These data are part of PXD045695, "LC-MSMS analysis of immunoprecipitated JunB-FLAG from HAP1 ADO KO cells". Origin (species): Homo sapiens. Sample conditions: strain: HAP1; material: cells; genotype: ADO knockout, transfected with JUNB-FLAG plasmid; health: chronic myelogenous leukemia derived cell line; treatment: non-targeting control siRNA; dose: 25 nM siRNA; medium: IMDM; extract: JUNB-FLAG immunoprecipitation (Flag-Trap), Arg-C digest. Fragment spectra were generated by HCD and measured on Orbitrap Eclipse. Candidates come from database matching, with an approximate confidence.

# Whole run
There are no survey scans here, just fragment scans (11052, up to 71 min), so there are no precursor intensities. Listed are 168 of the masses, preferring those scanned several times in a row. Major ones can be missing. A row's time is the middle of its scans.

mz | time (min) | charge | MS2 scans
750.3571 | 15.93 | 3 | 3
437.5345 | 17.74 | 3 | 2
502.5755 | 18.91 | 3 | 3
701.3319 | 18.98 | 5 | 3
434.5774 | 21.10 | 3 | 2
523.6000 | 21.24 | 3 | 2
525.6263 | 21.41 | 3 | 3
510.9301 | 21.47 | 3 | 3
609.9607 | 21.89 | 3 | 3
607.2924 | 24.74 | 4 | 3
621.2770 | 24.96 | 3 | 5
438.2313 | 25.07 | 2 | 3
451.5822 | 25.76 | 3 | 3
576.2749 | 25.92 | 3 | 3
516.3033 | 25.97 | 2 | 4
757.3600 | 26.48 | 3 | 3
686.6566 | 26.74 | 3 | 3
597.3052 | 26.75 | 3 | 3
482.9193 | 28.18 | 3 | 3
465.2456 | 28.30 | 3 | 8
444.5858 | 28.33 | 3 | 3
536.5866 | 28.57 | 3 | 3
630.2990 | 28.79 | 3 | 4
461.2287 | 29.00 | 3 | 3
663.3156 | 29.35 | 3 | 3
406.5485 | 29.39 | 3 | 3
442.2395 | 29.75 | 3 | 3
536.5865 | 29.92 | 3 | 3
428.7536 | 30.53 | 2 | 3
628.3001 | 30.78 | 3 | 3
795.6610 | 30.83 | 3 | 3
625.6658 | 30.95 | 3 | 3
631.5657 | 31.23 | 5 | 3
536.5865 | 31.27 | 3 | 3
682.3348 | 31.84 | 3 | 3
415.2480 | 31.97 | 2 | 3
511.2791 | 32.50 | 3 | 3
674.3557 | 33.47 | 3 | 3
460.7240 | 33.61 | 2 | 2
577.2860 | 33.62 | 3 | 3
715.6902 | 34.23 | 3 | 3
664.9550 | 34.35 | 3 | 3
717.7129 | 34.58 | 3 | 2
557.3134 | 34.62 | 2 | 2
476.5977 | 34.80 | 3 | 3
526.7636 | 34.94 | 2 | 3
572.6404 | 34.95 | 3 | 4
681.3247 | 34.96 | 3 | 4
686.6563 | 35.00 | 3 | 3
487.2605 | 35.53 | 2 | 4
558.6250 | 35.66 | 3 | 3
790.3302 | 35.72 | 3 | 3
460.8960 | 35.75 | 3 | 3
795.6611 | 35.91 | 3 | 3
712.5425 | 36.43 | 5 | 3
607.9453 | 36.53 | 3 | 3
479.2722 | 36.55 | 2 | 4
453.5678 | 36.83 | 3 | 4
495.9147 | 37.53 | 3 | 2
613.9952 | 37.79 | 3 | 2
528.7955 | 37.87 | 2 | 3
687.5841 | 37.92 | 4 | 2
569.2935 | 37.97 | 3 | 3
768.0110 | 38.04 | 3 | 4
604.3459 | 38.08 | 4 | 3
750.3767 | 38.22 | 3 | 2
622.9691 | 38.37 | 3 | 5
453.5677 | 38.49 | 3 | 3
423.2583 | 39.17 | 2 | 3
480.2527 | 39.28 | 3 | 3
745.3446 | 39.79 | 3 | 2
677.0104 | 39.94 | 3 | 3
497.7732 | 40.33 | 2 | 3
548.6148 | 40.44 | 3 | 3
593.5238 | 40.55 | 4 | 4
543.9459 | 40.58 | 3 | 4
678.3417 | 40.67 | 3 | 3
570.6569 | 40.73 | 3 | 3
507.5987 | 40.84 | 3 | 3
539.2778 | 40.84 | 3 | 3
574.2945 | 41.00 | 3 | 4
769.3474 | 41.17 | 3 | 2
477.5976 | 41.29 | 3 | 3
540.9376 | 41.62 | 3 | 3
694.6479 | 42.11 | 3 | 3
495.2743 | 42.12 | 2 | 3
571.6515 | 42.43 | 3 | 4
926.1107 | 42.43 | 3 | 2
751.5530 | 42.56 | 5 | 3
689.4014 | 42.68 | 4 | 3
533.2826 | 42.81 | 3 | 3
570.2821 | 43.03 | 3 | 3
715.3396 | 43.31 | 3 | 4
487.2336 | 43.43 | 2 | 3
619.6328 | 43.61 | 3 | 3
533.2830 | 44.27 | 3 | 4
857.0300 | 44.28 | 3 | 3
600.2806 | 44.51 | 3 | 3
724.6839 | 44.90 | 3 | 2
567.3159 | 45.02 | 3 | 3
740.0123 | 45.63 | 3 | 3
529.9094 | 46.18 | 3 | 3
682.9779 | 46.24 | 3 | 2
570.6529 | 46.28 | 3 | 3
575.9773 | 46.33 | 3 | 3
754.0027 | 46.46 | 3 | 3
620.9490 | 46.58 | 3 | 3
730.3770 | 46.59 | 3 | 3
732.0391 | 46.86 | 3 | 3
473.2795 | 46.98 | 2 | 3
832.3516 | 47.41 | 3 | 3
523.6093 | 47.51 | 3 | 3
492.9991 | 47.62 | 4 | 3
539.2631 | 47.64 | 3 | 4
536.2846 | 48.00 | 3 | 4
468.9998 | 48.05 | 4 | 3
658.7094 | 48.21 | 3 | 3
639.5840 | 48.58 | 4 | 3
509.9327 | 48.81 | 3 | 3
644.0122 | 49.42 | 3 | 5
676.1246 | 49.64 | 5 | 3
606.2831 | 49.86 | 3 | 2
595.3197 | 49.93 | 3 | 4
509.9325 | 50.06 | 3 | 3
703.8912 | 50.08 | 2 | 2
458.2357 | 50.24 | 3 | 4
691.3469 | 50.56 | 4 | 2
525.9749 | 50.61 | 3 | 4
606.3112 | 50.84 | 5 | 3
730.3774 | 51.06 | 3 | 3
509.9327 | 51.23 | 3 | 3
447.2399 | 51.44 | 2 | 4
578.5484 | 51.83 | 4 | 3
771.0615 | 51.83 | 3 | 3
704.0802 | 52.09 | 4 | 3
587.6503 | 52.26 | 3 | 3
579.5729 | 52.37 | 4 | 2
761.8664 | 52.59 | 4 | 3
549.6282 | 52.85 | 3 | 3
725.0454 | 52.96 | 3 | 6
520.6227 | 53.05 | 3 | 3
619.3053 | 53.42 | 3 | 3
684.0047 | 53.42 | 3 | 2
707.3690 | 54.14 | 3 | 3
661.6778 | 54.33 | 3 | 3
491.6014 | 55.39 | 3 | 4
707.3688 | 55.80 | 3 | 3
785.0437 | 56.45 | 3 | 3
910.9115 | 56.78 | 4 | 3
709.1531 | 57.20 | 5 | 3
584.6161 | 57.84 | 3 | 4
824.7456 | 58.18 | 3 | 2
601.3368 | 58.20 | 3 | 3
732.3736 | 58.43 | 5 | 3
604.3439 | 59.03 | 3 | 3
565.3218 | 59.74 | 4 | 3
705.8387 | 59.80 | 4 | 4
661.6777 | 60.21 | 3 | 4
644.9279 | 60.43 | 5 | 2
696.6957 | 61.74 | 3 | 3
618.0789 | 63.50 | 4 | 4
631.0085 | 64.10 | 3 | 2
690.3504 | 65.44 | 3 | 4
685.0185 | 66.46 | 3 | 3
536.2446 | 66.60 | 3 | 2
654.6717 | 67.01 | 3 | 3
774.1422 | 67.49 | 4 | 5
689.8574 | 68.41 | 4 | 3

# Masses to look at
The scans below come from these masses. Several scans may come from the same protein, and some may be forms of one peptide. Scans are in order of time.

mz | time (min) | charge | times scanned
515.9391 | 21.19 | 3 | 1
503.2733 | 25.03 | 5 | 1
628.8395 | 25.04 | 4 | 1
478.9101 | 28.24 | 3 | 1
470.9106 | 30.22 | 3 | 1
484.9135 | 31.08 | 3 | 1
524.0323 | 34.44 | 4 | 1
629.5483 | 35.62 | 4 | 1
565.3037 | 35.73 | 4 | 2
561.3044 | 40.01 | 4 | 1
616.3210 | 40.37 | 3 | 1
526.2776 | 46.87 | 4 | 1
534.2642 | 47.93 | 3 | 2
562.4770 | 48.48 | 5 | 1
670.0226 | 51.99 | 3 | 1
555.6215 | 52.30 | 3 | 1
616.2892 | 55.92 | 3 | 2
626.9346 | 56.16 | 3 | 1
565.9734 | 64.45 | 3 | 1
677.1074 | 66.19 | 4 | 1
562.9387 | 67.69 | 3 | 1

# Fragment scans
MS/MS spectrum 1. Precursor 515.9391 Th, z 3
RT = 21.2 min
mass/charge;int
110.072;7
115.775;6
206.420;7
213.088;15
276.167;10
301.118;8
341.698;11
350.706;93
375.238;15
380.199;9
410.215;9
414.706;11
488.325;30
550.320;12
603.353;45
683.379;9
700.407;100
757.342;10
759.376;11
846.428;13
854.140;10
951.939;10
Candidate sequences: {"HKYVSGSSPDLVTR": "very likely"}
Protein: Tyrosine-protein phosphatase non-receptor type 14 (PTPN14, Q15678)
Fragment ions: 276.167 (y_2), 375.238 (y_3), 488.325 (y_4), 603.353 (y_5), 700.407 (y_6), 350.706 (y_6++), 380.199 (b_7++), 846.428 (b_8), 683.379 (y_6-NH3), 341.698 (y_6-H2O++), 414.706 (b_8-H2O++), 213.088 (internal PD), 110.072 (Imm-H)

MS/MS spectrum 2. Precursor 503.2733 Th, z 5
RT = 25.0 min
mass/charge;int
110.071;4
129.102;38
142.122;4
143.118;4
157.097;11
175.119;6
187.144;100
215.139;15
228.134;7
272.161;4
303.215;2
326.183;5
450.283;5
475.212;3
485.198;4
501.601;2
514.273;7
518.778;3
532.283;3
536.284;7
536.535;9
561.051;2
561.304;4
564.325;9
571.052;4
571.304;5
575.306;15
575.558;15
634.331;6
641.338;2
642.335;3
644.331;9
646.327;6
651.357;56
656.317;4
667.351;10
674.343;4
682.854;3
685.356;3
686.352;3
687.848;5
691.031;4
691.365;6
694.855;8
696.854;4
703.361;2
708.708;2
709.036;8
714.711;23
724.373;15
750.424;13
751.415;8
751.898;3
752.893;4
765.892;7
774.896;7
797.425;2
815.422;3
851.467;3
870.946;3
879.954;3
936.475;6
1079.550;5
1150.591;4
Candidate sequences: {"TIGVAAKNQQITHANNTVSNFKR": "near certain"}
Protein: Heat shock protein 105 kDa (HSPH1, Q92598)
Fragment ions: 175.119 (y_1), 303.215 (y_2), 450.283 (y_3), 564.325 (y_4), 651.357 (y_5), 326.183 (y_5++), 750.424 (y_6), 851.467 (y_7), 1079.550 (y_9), 1150.591 (y_10), 644.331 (y_11++), 694.855 (y_12++), 815.422 (y_14++), 936.475 (y_16++), 667.351 (y_17+++), 691.031 (y_18+++), 714.711 (y_19+++), 215.139 (b_2), 272.161 (b_3), 634.331 (y_5-NH3), 870.946 (y_15-NH3++), 187.144 (a_2), 129.102 (internal GV-CO), 157.097 (internal GV), 228.134 (internal GVA), 110.071 (Imm-H), 691.365 (y_18+++ isotope)

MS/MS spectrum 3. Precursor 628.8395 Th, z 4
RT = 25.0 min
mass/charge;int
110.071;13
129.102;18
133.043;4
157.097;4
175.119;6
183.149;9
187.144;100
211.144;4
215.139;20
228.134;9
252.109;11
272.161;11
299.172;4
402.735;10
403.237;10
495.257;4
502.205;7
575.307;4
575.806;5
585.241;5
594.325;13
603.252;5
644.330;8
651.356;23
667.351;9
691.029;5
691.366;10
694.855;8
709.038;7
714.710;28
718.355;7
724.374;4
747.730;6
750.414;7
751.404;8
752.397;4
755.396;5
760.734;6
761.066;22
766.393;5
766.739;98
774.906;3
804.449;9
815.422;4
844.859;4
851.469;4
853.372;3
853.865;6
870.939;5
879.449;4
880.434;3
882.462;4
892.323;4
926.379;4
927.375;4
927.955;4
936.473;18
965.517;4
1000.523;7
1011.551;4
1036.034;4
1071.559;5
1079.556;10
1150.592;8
The same neutral mass as scan 2, in a different charge state and at about the same time. Recurring here: that scan's y_10, y_11++, y_12++, y_14++, y_16++, y_17+++, y_18+++ and y_19+++.
Candidate sequences: {"TIGVAAKNQQITHANNTVSNFKR": "near certain"}
Protein: Heat shock protein 105 kDa (HSPH1, Q92598)
Fragment ions: 175.119 (y_1), 651.356 (y_5), 851.469 (y_7), 965.517 (y_8), 1079.556 (y_9), 1150.592 (y_10), 575.806 (y_10++), 644.330 (y_11++), 694.855 (y_12++), 751.404 (y_13++), 815.422 (y_14++), 879.449 (y_15++), 936.473 (y_16++), 1000.523 (y_17++), 667.351 (y_17+++), 1036.034 (y_18++), 691.029 (y_18+++), 1071.559 (y_19++), 714.710 (y_19+++), 747.730 (y_20+++), 766.739 (y_21+++), 575.307 (y_21++++), 215.139 (b_2), 272.161 (b_3), 1011.551 (b_10), 870.939 (y_15-NH3++), 927.955 (y_16-NH3++), 187.144 (a_2), 129.102 (internal GV-CO), 157.097 (internal GV), 228.134 (internal GVA), 299.172 (internal GVAA), 110.071 (Imm-H), 691.366 (y_18+++ isotope)

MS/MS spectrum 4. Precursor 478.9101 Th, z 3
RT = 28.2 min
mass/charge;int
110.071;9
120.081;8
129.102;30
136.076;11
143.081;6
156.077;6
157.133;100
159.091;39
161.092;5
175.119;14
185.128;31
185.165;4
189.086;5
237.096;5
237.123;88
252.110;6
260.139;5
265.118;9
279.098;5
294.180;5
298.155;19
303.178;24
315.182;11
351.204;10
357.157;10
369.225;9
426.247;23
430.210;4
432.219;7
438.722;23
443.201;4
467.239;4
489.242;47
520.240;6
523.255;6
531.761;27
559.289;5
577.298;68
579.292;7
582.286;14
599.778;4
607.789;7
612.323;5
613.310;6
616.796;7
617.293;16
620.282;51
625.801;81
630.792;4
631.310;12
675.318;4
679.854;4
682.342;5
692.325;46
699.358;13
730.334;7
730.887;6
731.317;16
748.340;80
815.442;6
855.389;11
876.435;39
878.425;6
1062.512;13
Candidate sequences: {"ALSTWKQMGEQR": "near certain"}
Protein: Purine nucleoside phosphorylase (PNP, P00491)
Fragment ions: 175.119 (y_1), 303.178 (y_2), 432.219 (y_3), 489.242 (y_4), 620.282 (y_5), 748.340 (y_6), 876.435 (y_7), 438.722 (y_7++), 1062.512 (y_8), 531.761 (y_8++), 582.286 (y_9++), 625.801 (y_10++), 682.342 (y_11++), 185.128 (b_2), 559.289 (b_5), 815.442 (b_7), 730.334 (y_6-H2O), 731.317 (y_6-NH3), 430.210 (y_7-NH3++), 616.796 (y_10-H2O++), 617.293 (y_10-NH3++), 157.133 (a_2), 161.092 (internal ST-CO), 189.086 (internal ST), 315.182 (internal WK), 159.091 (Imm-W)

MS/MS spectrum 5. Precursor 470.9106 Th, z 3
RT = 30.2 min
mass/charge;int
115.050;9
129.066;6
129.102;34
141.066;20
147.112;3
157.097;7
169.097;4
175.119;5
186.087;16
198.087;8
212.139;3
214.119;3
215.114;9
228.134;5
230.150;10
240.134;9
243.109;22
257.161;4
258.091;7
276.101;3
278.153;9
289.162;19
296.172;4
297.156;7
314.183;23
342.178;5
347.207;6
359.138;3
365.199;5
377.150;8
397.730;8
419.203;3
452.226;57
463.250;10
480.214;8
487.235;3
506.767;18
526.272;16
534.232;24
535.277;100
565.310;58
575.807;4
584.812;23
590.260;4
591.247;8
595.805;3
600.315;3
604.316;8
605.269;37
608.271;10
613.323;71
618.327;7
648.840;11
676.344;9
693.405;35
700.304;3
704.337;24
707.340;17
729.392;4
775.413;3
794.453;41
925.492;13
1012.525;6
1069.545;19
Candidate sequences: {"GGAGVGSMTKIYGGR": "near certain"}
Protein: Small ribosomal subunit protein eS19 (RPS19, P39019)
Fragment ions: 175.119 (y_1), 289.162 (y_3), 452.226 (y_4), 565.310 (y_5), 693.405 (y_6), 347.207 (y_6++), 794.453 (y_7), 397.730 (y_7++), 925.492 (y_8), 463.250 (y_8++), 1012.525 (y_9), 506.767 (y_9++), 1069.545 (y_10), 535.277 (y_10++), 584.812 (y_11++), 613.323 (y_12++), 648.840 (y_13++), 115.050 (b_2), 186.087 (b_3), 243.109 (b_4), 342.178 (b_5), 215.114 (y_2-NH3), 526.272 (y_10-H2O++), 575.807 (y_11-H2O++), 604.316 (y_12-H2O++), 700.304 (b_9-H2O), 314.183 (a_5), 129.066 (internal GA), 129.102 (internal GV-CO), 157.097 (internal GV), 212.139 (internal TK-H2O), 214.119 (internal GVG), 228.134 (internal AGV), 230.150 (internal TK), 258.091 (internal GSM-H2O), 276.101 (internal GSM), 377.150 (internal GSMT)

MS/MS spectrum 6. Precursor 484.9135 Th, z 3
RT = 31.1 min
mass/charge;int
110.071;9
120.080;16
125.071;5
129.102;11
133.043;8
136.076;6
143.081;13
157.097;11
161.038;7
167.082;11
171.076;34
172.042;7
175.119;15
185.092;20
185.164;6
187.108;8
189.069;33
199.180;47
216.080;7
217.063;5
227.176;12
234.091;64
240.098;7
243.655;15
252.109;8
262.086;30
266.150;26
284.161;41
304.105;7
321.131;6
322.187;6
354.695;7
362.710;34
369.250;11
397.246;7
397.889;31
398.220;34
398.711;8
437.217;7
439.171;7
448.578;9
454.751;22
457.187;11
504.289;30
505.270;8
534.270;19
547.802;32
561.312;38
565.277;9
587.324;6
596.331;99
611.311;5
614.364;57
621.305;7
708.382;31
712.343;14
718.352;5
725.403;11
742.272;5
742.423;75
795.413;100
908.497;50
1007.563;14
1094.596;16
Candidate sequences: {"C(cam)TPSVISFGSKNR": "near certain"}
Protein: Heat shock protein 105 kDa (HSPH1, Q92598)
Fragment ions: 175.119 (y_1), 504.289 (y_4), 561.312 (y_5), 708.382 (y_6), 354.695 (y_6++), 795.413 (y_7), 908.497 (y_8), 454.751 (y_8++), 1007.563 (y_9), 1094.596 (y_10), 547.802 (y_10++), 596.331 (y_11++), 397.889 (y_11+++), 262.086 (b_2), 587.324 (y_11-H2O++), 133.043 (a_1), 234.091 (a_2), 157.097 (internal PS-CO), 167.082 (internal PS-H2O), 185.092 (internal PS), 187.108 (internal SV), 266.150 (internal PSV-H2O), 284.161 (internal PSV), 397.246 (internal PSVI), 120.080 (Imm-F), 398.220 (y_11+++ isotope)

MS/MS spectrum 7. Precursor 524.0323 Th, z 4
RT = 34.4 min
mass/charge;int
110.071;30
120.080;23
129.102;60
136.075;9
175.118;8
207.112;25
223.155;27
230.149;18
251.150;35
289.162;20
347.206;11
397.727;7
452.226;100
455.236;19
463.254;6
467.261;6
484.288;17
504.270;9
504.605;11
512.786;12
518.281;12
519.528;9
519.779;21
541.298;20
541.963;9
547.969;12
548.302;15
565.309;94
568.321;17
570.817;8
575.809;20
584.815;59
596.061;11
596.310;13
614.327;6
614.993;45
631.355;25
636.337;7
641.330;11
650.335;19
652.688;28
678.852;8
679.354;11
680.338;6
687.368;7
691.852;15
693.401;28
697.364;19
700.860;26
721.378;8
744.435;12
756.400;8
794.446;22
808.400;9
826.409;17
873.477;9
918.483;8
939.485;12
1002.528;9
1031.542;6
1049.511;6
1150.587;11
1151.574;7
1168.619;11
Relative to scan 5, this peptide measures about 682.39 Da heavier. The peaks in common include scan 5's y_1, y_3, y_4, y_5, y_6, y_6++, y_7 and y_7++.
Candidate sequences: {"HLYLRGGAGVGSMTKIYGGR": "near certain"}
Protein: Small ribosomal subunit protein eS19 (RPS19, P39019)
Fragment ions: 175.118 (y_1), 289.162 (y_3), 452.226 (y_4), 565.309 (y_5), 693.401 (y_6), 347.206 (y_6++), 794.446 (y_7), 397.727 (y_7++), 614.993 (y_18+++), 652.688 (y_19+++), 251.150 (b_2), 463.254 (b_9++), 512.786 (b_10++), 541.298 (b_11++), 1168.619 (b_12), 584.815 (b_12++), 650.335 (b_13++), 700.860 (b_14++), 547.969 (b_16+++), 504.270 (b_10-NH3++), 575.809 (b_12-H2O++), 641.330 (b_13-H2O++), 691.852 (b_14-H2O++), 756.400 (b_15-NH3++), 223.155 (a_2), 519.528 (precursor-H2O++++), 519.779 (precursor-NH3++++), 230.149 (internal TK), 110.071 (Imm-H), 136.075 (Imm-Y), 548.302 (b_16+++ isotope)

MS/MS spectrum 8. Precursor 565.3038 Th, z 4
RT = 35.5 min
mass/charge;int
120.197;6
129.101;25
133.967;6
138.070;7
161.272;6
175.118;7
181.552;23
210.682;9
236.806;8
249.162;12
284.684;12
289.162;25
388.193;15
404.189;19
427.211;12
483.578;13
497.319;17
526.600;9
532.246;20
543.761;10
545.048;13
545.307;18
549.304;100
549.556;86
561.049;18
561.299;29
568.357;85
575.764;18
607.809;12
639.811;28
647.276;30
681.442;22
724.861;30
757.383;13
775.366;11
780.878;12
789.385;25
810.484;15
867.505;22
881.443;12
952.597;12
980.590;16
Candidate sequences: {"RVLQALEGLKM(ox)VEKDQDGGR": "near certain"}
Protein: Small ribosomal subunit protein eS19 (RPS19, P39019)
Fragment ions: 175.118 (y_1), 289.162 (y_3), 404.189 (y_4), 532.246 (y_5), 647.276 (y_6), 775.366 (y_7), 388.193 (y_7++), 575.764 (y_10++), 639.811 (y_11++), 724.861 (y_13++), 483.578 (y_13+++), 789.385 (y_14++), 881.443 (y_16++), 497.319 (b_4), 249.162 (b_4++), 568.357 (b_5), 284.684 (b_5++), 681.442 (b_6), 810.484 (b_7), 867.505 (b_8), 980.590 (b_9), 543.761 (y_10-CH4SO++), 607.809 (y_11-CH4SO++), 757.383 (y_14-CH4SO++), 780.878 (y_14-NH3++), 952.597 (a_9), 549.304 (precursor-CH4SO++++), 561.049 (precursor-NH3++++), 549.556 (precursor-CH4SO++++ isotope), 561.299 (precursor-NH3++++ isotope)

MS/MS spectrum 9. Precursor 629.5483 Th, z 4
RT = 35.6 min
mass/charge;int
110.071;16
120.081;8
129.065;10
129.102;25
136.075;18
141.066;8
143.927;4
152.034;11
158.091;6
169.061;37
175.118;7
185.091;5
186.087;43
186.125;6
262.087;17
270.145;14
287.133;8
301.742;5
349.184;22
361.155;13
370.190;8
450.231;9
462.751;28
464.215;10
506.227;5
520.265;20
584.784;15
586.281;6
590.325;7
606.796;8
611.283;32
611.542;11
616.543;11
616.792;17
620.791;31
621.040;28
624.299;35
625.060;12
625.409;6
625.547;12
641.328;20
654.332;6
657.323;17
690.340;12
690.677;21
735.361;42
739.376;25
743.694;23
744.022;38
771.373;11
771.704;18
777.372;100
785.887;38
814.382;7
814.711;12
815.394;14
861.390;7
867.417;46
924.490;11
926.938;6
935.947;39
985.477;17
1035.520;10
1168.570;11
Candidate sequences: {"GQTC(cam)VVHYTGMLEDGKKFDSSR": "near certain"}
Protein: Peptidyl-prolyl cis-trans isomerase FKBP1A (FKBP1A, P62942)
Fragment ions: 175.118 (y_1), 349.184 (y_3), 464.215 (y_4), 611.283 (y_5), 739.376 (y_6), 370.190 (y_6++), 924.490 (y_8), 462.751 (y_8++), 520.265 (y_9++), 1168.570 (y_10), 584.784 (y_10++), 641.328 (y_11++), 735.361 (y_13++), 785.887 (y_14++), 867.417 (y_15++), 935.947 (y_16++), 624.299 (y_16+++), 985.477 (y_17++), 657.323 (y_17+++), 690.340 (y_18+++), 743.694 (y_19+++), 777.372 (y_20+++), 186.087 (b_2), 287.133 (b_3), 926.938 (y_16-H2O++), 169.061 (b_2-NH3), 158.091 (a_2), 186.125 (internal GK), 262.087 (internal TC(cam)), 361.155 (internal TC(cam)V), 110.071 (Imm-H), 120.081 (Imm-F), 136.075 (Imm-Y), 690.677 (y_18+++ isotope), 744.022 (y_19+++ isotope)

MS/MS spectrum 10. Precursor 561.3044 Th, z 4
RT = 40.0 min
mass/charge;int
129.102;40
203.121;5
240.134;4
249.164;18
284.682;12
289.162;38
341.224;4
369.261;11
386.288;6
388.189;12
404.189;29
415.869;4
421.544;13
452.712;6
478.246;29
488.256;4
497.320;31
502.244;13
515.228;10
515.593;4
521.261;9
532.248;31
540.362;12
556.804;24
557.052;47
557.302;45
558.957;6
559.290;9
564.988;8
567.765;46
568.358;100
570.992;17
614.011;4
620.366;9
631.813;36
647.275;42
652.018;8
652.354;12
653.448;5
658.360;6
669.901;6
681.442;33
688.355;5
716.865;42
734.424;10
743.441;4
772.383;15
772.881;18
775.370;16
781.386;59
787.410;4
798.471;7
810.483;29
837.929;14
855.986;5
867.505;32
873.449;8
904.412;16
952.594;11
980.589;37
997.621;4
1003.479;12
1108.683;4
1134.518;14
Against scan 8, this peptide measures about 16.00 Da lighter. The peaks in common include that scan's b_8, b_9, y_3, y_4, y_5, y_6, y_7 and y_7++. Shifted by that mass, divided by the ion's charge: scan 8's y_10++ to 567.765, y_11++ to 631.813, y_13++ to 716.865, y_13+++ to 478.246, y_14++ to 781.386.
Candidate sequences: {"RVLQALEGLKMVEKDQDGGR": "near certain"}
Protein: Small ribosomal subunit protein eS19 (RPS19, P39019)
Fragment ions: 289.162 (y_3), 404.189 (y_4), 532.248 (y_5), 647.275 (y_6), 775.370 (y_7), 388.189 (y_7++), 904.412 (y_8), 452.712 (y_8++), 1003.479 (y_9), 502.244 (y_9++), 1134.518 (y_10), 567.765 (y_10++), 631.813 (y_11++), 421.544 (y_11+++), 688.355 (y_12++), 716.865 (y_13++), 478.246 (y_13+++), 781.386 (y_14++), 521.261 (y_14+++), 837.929 (y_15++), 558.957 (y_15+++), 873.449 (y_16++), 369.261 (b_3), 497.320 (b_4), 249.164 (b_4++), 568.358 (b_5), 284.682 (b_5++), 681.442 (b_6), 341.224 (b_6++), 810.483 (b_7), 867.505 (b_8), 980.589 (b_9), 1108.683 (b_10), 620.366 (b_11++), 669.901 (b_12++), 734.424 (b_13++), 798.471 (b_14++), 855.986 (b_15++), 570.992 (b_15+++), 652.018 (b_17+++), 772.383 (y_14-H2O++), 772.881 (y_14-NH3++), 540.362 (a_5), 653.448 (a_6), 952.594 (a_9), 556.804 (precursor-H2O++++), 557.052 (precursor-NH3++++), 488.256 (internal KMVE), 557.302 (precursor-NH3++++ isotope), 559.290 (y_15+++ isotope), 652.354 (b_17+++ isotope)

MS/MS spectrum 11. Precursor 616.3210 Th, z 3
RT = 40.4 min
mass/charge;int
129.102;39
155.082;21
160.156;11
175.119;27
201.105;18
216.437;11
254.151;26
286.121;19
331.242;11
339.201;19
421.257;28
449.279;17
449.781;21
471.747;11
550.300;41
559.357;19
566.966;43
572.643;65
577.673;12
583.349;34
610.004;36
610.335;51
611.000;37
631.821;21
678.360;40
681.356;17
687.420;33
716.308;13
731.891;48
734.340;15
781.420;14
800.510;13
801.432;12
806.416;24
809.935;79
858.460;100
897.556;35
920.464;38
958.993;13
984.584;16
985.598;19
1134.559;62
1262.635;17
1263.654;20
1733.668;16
Candidate sequences: {"MPGVTVKDVNQQEFVR": "near certain"}
Protein: Small ribosomal subunit protein eS19 (RPS19, P39019)
Fragment ions: 175.119 (y_1), 421.257 (y_3), 550.300 (y_4), 678.360 (y_5), 806.416 (y_6), 920.464 (y_7), 1134.559 (y_9), 1262.635 (y_10), 631.821 (y_10++), 681.356 (y_11++), 731.891 (y_12++), 781.420 (y_13++), 809.935 (y_14++), 858.460 (y_15++), 572.643 (y_15+++), 286.121 (b_3), 801.432 (y_14-NH3++), 201.105 (a_2), 155.082 (internal PG), 254.151 (internal PGV)

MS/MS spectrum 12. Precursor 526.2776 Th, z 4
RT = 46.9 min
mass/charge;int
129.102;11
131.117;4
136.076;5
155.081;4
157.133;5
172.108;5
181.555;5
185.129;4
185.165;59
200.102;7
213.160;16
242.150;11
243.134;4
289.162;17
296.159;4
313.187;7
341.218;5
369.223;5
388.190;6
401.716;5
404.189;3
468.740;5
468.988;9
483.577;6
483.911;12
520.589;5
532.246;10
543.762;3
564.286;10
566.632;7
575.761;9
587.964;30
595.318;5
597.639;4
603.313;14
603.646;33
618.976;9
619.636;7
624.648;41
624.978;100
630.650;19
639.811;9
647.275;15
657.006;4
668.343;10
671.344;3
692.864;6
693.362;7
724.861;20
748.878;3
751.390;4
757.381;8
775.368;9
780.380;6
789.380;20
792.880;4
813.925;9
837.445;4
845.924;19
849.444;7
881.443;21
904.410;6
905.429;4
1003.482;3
Against scan 8, this peptide measures about 156.10 Da lighter. Shared peaks include scan 8's y_7, y_7++, y_10++, y_11++, y_13++, y_13+++, y_14++ and y_16++. Moved by the same mass: that scan's b_4 to 341.218 (b_3 here).
Candidate sequences: {"VLQALEGLKM(ox)VEKDQDGGR": "near certain"}
Protein: Small ribosomal subunit protein eS19 (RPS19, P39019)
Fragment ions: 289.162 (y_3), 404.189 (y_4), 532.246 (y_5), 647.275 (y_6), 775.368 (y_7), 388.190 (y_7++), 904.410 (y_8), 1003.482 (y_9), 575.761 (y_10++), 639.811 (y_11++), 724.861 (y_13++), 483.577 (y_13+++), 789.380 (y_14++), 845.924 (y_15++), 564.286 (y_15+++), 881.443 (y_16++), 587.964 (y_16+++), 630.650 (y_17+++), 668.343 (y_18+++), 213.160 (b_2), 341.218 (b_3), 543.762 (y_10-CH4SO++), 692.864 (y_13-CH4SO++), 757.381 (y_14-CH4SO++), 780.380 (y_14-H2O++), 813.925 (y_15-CH4SO++), 849.444 (y_16-CH4SO++), 185.165 (a_2), 157.133 (internal AL-CO), 172.108 (internal QA-CO), 185.129 (internal AL), 200.102 (internal QA), 242.150 (internal LQ), 243.134 (internal LE), 313.187 (internal LQA), 693.362 (y_13-CH4SO++ isotope)

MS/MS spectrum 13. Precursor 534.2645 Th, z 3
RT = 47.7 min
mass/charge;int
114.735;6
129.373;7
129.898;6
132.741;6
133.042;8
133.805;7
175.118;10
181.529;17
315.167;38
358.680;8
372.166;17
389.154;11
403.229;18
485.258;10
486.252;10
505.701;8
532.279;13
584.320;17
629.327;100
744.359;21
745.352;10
Candidate sequences: {"AYHLVC(cam)LDPELDR": "near certain"}
Protein: Chromodomain-helicase-DNA-binding protein 3 (CHD3, Q12873)
Fragment ions: 175.118 (y_1), 403.229 (y_3), 532.279 (y_4), 629.327 (y_5), 315.167 (y_5++), 372.166 (b_3), 485.258 (b_4), 584.320 (b_5), 744.359 (b_6), 133.042 (Imm-C(cam))

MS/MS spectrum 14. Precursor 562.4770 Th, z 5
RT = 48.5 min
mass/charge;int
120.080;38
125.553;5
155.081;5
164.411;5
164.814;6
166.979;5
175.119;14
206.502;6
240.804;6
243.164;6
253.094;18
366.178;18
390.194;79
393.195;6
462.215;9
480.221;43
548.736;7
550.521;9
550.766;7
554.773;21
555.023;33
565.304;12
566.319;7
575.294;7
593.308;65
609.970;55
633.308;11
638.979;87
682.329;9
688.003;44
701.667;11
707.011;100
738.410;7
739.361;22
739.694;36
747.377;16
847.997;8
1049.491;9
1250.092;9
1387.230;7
Candidate sequences: {"DHINLPGFSGQNPLRGPNDERFGDR": "very likely"}
Protein: Purine nucleoside phosphorylase (PNP, P00491)
Fragment ions: 175.119 (y_1), 390.194 (y_6++), 609.970 (y_16+++), 688.003 (y_18+++), 707.011 (y_19+++), 739.361 (y_20+++), 253.094 (b_2), 366.178 (b_3), 480.221 (b_4), 593.308 (b_5), 747.377 (b_7), 633.308 (y_5-NH3), 462.215 (b_4-H2O), 575.294 (b_5-H2O), 155.081 (internal PG), 120.080 (Imm-F), 739.694 (y_20+++ isotope)

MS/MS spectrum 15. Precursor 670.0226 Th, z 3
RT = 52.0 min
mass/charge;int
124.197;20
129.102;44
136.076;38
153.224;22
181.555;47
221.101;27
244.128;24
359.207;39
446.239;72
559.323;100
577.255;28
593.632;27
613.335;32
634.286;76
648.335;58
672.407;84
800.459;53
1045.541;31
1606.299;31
Candidate sequences: {"AKDKITC(cam)DLYQLISPSR": "very likely"}
Protein: F-box only protein 46 (FBXO46, Q6PJ61)
Fragment ions: 359.207 (y_3), 446.239 (y_4), 559.323 (y_5), 672.407 (y_6), 800.459 (y_7), 1045.541 (b_9), 136.076 (Imm-Y)

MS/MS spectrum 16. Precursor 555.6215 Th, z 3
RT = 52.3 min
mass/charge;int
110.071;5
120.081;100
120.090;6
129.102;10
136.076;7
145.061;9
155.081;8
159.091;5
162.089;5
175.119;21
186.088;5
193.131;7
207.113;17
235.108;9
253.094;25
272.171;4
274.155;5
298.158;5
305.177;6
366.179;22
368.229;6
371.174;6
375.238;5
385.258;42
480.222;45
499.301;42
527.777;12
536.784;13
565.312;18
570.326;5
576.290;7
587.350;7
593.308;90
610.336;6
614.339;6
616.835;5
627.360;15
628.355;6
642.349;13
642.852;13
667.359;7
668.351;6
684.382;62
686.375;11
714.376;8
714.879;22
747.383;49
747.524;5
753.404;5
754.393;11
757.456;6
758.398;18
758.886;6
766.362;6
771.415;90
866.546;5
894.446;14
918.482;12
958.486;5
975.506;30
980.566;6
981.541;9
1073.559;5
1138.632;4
Relative to scan 14, the neutral mass is about 1143.51 Da lighter. Shared peaks include that scan's b_2, b_3, b_4, b_5, b_7 and y_1.
Candidate sequences: {"DHINLPGFSGQNPLR": "near certain"}
Protein: Purine nucleoside phosphorylase (PNP, P00491)
Fragment ions: 175.119 (y_1), 385.258 (y_3), 193.131 (y_3++), 499.301 (y_4), 627.360 (y_5), 684.382 (y_6), 771.415 (y_7), 918.482 (y_8), 975.506 (y_9), 536.784 (y_10++), 253.094 (b_2), 366.179 (b_3), 480.222 (b_4), 593.308 (b_5), 747.383 (b_7), 894.446 (b_8), 368.229 (y_3-NH3), 610.336 (y_5-NH3), 667.359 (y_6-NH3), 753.404 (y_7-H2O), 754.393 (y_7-NH3), 958.486 (y_9-NH3), 527.777 (y_10-H2O++), 565.312 (a_5), 145.061 (internal SG), 155.081 (internal PG), 186.088 (internal GQ), 207.113 (internal FS-CO), 235.108 (internal FS), 110.071 (Imm-H), 120.081 (Imm-F)

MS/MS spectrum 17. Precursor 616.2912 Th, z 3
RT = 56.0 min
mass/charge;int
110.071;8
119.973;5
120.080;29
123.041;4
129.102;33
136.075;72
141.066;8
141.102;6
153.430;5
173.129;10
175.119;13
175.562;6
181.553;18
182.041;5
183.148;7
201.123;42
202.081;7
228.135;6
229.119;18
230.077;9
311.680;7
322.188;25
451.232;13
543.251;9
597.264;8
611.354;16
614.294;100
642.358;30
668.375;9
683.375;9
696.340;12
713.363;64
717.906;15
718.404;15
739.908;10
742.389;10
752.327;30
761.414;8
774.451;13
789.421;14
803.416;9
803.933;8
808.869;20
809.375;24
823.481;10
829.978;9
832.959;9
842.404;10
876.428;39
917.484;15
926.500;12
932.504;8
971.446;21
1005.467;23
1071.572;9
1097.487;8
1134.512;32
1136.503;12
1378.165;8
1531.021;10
Candidate sequences: {"NDAKNAVEEYVYEFR": "near certain"}
Protein: Heat shock protein 105 kDa (HSPH1, Q92598)
Fragment ions: 175.119 (y_1), 322.188 (y_2), 451.232 (y_3), 876.428 (y_6), 1005.467 (y_7), 230.077 (b_2), 543.251 (b_5), 614.294 (b_6), 713.363 (b_7), 842.404 (b_8), 971.446 (b_9), 1134.512 (b_10), 597.264 (b_6-NH3), 696.340 (b_7-NH3), 202.081 (a_2), 201.123 (internal VE-CO), 229.119 (internal VE), 120.080 (Imm-F), 136.075 (Imm-Y)

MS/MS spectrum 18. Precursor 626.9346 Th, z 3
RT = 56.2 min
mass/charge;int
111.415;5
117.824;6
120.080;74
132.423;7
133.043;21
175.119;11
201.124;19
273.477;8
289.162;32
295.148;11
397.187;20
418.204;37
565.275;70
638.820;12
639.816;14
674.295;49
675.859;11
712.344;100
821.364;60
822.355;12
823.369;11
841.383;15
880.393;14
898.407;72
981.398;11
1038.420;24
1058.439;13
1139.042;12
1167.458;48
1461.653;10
Candidate sequences: {"DIRC(cam)EFC(cam)GEFFENR": "near certain"}
Protein: Protein Wiz (WIZ, O95785)
Fragment ions: 175.119 (y_1), 289.162 (y_2), 418.204 (y_3), 565.275 (y_4), 712.344 (y_5), 841.383 (y_6), 898.407 (y_7), 1058.439 (y_8), 674.295 (b_5), 821.364 (b_6), 981.398 (b_7), 1038.420 (b_8), 1167.458 (b_9), 823.369 (y_6-H2O), 880.393 (y_7-H2O), 201.124 (a_2), 295.148 (internal FF), 120.080 (Imm-F), 133.043 (Imm-C(cam))

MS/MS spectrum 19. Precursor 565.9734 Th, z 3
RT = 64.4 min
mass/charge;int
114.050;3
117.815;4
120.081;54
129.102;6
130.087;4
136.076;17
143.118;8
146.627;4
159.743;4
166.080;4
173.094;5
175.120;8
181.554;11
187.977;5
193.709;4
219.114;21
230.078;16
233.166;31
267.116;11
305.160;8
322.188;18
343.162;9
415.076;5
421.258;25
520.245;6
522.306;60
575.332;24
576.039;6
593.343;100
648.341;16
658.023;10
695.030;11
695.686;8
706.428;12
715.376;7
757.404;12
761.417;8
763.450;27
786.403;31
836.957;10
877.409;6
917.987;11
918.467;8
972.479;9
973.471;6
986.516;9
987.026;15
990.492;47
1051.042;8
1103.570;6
Candidate sequences: {"DNLKISDFGLATVFR": "near certain"}
Protein: Serine/threonine-protein kinase Chk1 (CHEK1, O14757)
Fragment ions: 175.120 (y_1), 322.188 (y_2), 421.258 (y_3), 522.306 (y_4), 593.343 (y_5), 706.428 (y_6), 763.450 (y_7), 230.078 (b_2), 343.162 (b_3), 786.403 (b_7), 990.492 (b_9), 1103.570 (b_10), 305.160 (y_2-NH3), 575.332 (y_5-H2O), 972.479 (b_9-H2O), 973.471 (b_9-NH3), 173.094 (internal AT), 120.081 (Imm-F)

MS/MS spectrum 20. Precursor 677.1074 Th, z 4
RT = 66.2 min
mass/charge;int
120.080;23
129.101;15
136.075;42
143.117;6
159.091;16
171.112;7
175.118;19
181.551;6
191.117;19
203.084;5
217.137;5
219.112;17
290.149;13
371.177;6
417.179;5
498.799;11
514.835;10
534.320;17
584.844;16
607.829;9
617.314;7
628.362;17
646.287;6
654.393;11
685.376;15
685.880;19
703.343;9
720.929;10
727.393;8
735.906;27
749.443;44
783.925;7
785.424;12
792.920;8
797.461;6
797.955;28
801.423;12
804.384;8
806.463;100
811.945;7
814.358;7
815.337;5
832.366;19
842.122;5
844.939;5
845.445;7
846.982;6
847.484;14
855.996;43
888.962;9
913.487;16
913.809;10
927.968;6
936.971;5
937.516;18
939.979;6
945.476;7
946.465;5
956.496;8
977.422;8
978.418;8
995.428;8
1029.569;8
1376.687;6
Candidate sequences: {"QMGVTEWYVNGSPIDTLREILKR": "very likely"}
Protein: Protein Wiz (WIZ, O95785)
Fragment ions: 175.118 (y_1), 514.835 (y_8++), 720.929 (y_12++), 749.443 (y_13++), 806.463 (y_14++), 855.996 (y_15++), 646.287 (b_6), 832.366 (b_7), 995.428 (b_8), 797.461 (y_14-H2O++), 797.955 (y_14-NH3++), 847.484 (y_15-NH3++), 814.358 (b_7-H2O), 815.337 (b_7-NH3), 977.422 (b_8-H2O), 417.179 (internal TEW), 136.075 (Imm-Y), 159.091 (Imm-W), 978.418 (b_8-H2O isotope)

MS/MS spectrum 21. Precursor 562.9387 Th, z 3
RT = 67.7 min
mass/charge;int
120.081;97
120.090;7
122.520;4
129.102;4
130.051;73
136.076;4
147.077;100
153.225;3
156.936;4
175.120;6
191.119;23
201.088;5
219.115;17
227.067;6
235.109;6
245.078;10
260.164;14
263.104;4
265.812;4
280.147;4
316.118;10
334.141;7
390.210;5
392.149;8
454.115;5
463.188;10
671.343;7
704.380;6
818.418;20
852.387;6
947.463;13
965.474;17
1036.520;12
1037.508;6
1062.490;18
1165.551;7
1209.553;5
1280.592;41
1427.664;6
Candidate sequences: {"FADEFNKLAEDFLQ": "near certain"}
Protein: Serine hydrolase BPHL (BPHL, Q86WA6)
Fragment ions: 147.077 (y_1), 260.164 (y_2), 219.115 (b_2), 334.141 (b_3), 463.188 (b_4), 852.387 (b_7), 965.474 (b_8), 1036.520 (b_9), 1165.551 (b_10), 1280.592 (b_11), 1427.664 (b_12), 130.051 (y_1-NH3), 390.210 (y_3-NH3), 947.463 (b_8-H2O), 191.119 (a_2), 201.088 (internal AE), 227.067 (internal DE-H2O), 235.109 (internal DF-CO), 245.078 (internal DE), 263.104 (internal DF), 316.118 (internal ADE), 392.149 (internal DEF), 120.081 (Imm-F)

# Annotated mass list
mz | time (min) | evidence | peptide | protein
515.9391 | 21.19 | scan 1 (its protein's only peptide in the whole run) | HKYVSGSSPDLVTR | PTPN14 (rests on one peptide)
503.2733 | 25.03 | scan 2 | TIGVAAKNQQITHANNTVSNFKR | HSPH1
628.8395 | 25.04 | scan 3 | TIGVAAKNQQITHANNTVSNFKR | HSPH1
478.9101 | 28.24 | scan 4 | ALSTWKQMGEQR | PNP
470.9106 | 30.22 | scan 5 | GGAGVGSMTKIYGGR | RPS19
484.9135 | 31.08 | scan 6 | C(cam)TPSVISFGSKNR | HSPH1
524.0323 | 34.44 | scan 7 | HLYLRGGAGVGSMTKIYGGR | RPS19
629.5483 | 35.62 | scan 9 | GQTC(cam)VVHYTGMLEDGKKFDSSR | FKBP1A
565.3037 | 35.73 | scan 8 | RVLQALEGLKM(ox)VEKDQDGGR | RPS19
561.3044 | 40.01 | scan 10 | RVLQALEGLKMVEKDQDGGR | RPS19
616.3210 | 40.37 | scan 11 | MPGVTVKDVNQQEFVR | RPS19
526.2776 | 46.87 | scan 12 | VLQALEGLKM(ox)VEKDQDGGR | RPS19
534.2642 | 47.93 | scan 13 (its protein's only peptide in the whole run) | AYHLVC(cam)LDPELDR | CHD3 (rests on one peptide)
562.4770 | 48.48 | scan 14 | DHINLPGFSGQNPLRGPNDERFGDR | PNP
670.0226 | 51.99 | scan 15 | AKDKITC(cam)DLYQLISPSR | FBXO46
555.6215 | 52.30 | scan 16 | DHINLPGFSGQNPLR | PNP
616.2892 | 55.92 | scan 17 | NDAKNAVEEYVYEFR | HSPH1
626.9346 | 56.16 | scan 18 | DIRC(cam)EFC(cam)GEFFENR | WIZ
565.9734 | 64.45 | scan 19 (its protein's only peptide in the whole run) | DNLKISDFGLATVFR | CHEK1 (rests on one peptide)
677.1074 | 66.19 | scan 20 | QMGVTEWYVNGSPIDTLREILKR | WIZ
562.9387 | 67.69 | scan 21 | FADEFNKLAEDFLQ | BPHL

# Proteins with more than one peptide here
- Scans 2, 3, 6 and 17: 3 peptides of Heat shock protein 105 kDa (HSPH1, Q92598). These scans cover residues 34-69 and 632-646 of its 858 residues.
- Scans 4, 14 and 16: 3 peptides of Purine nucleoside phosphorylase (PNP, P00491). These scans cover residues 134-158 and 174-185 of its 289 residues.
- Scans 5, 7, 8, 10, 11 and 12: 5 peptides of Small ribosomal subunit protein eS19 (RPS19, P39019). These scans cover residues 1-16, 63-82 and 102-121 of its 145 residues.
- Scans 18 and 20: 2 peptides of Protein Wiz (WIZ, O95785). These scans cover residues 1042-1055 and 1068-1090 of its 1651 residues.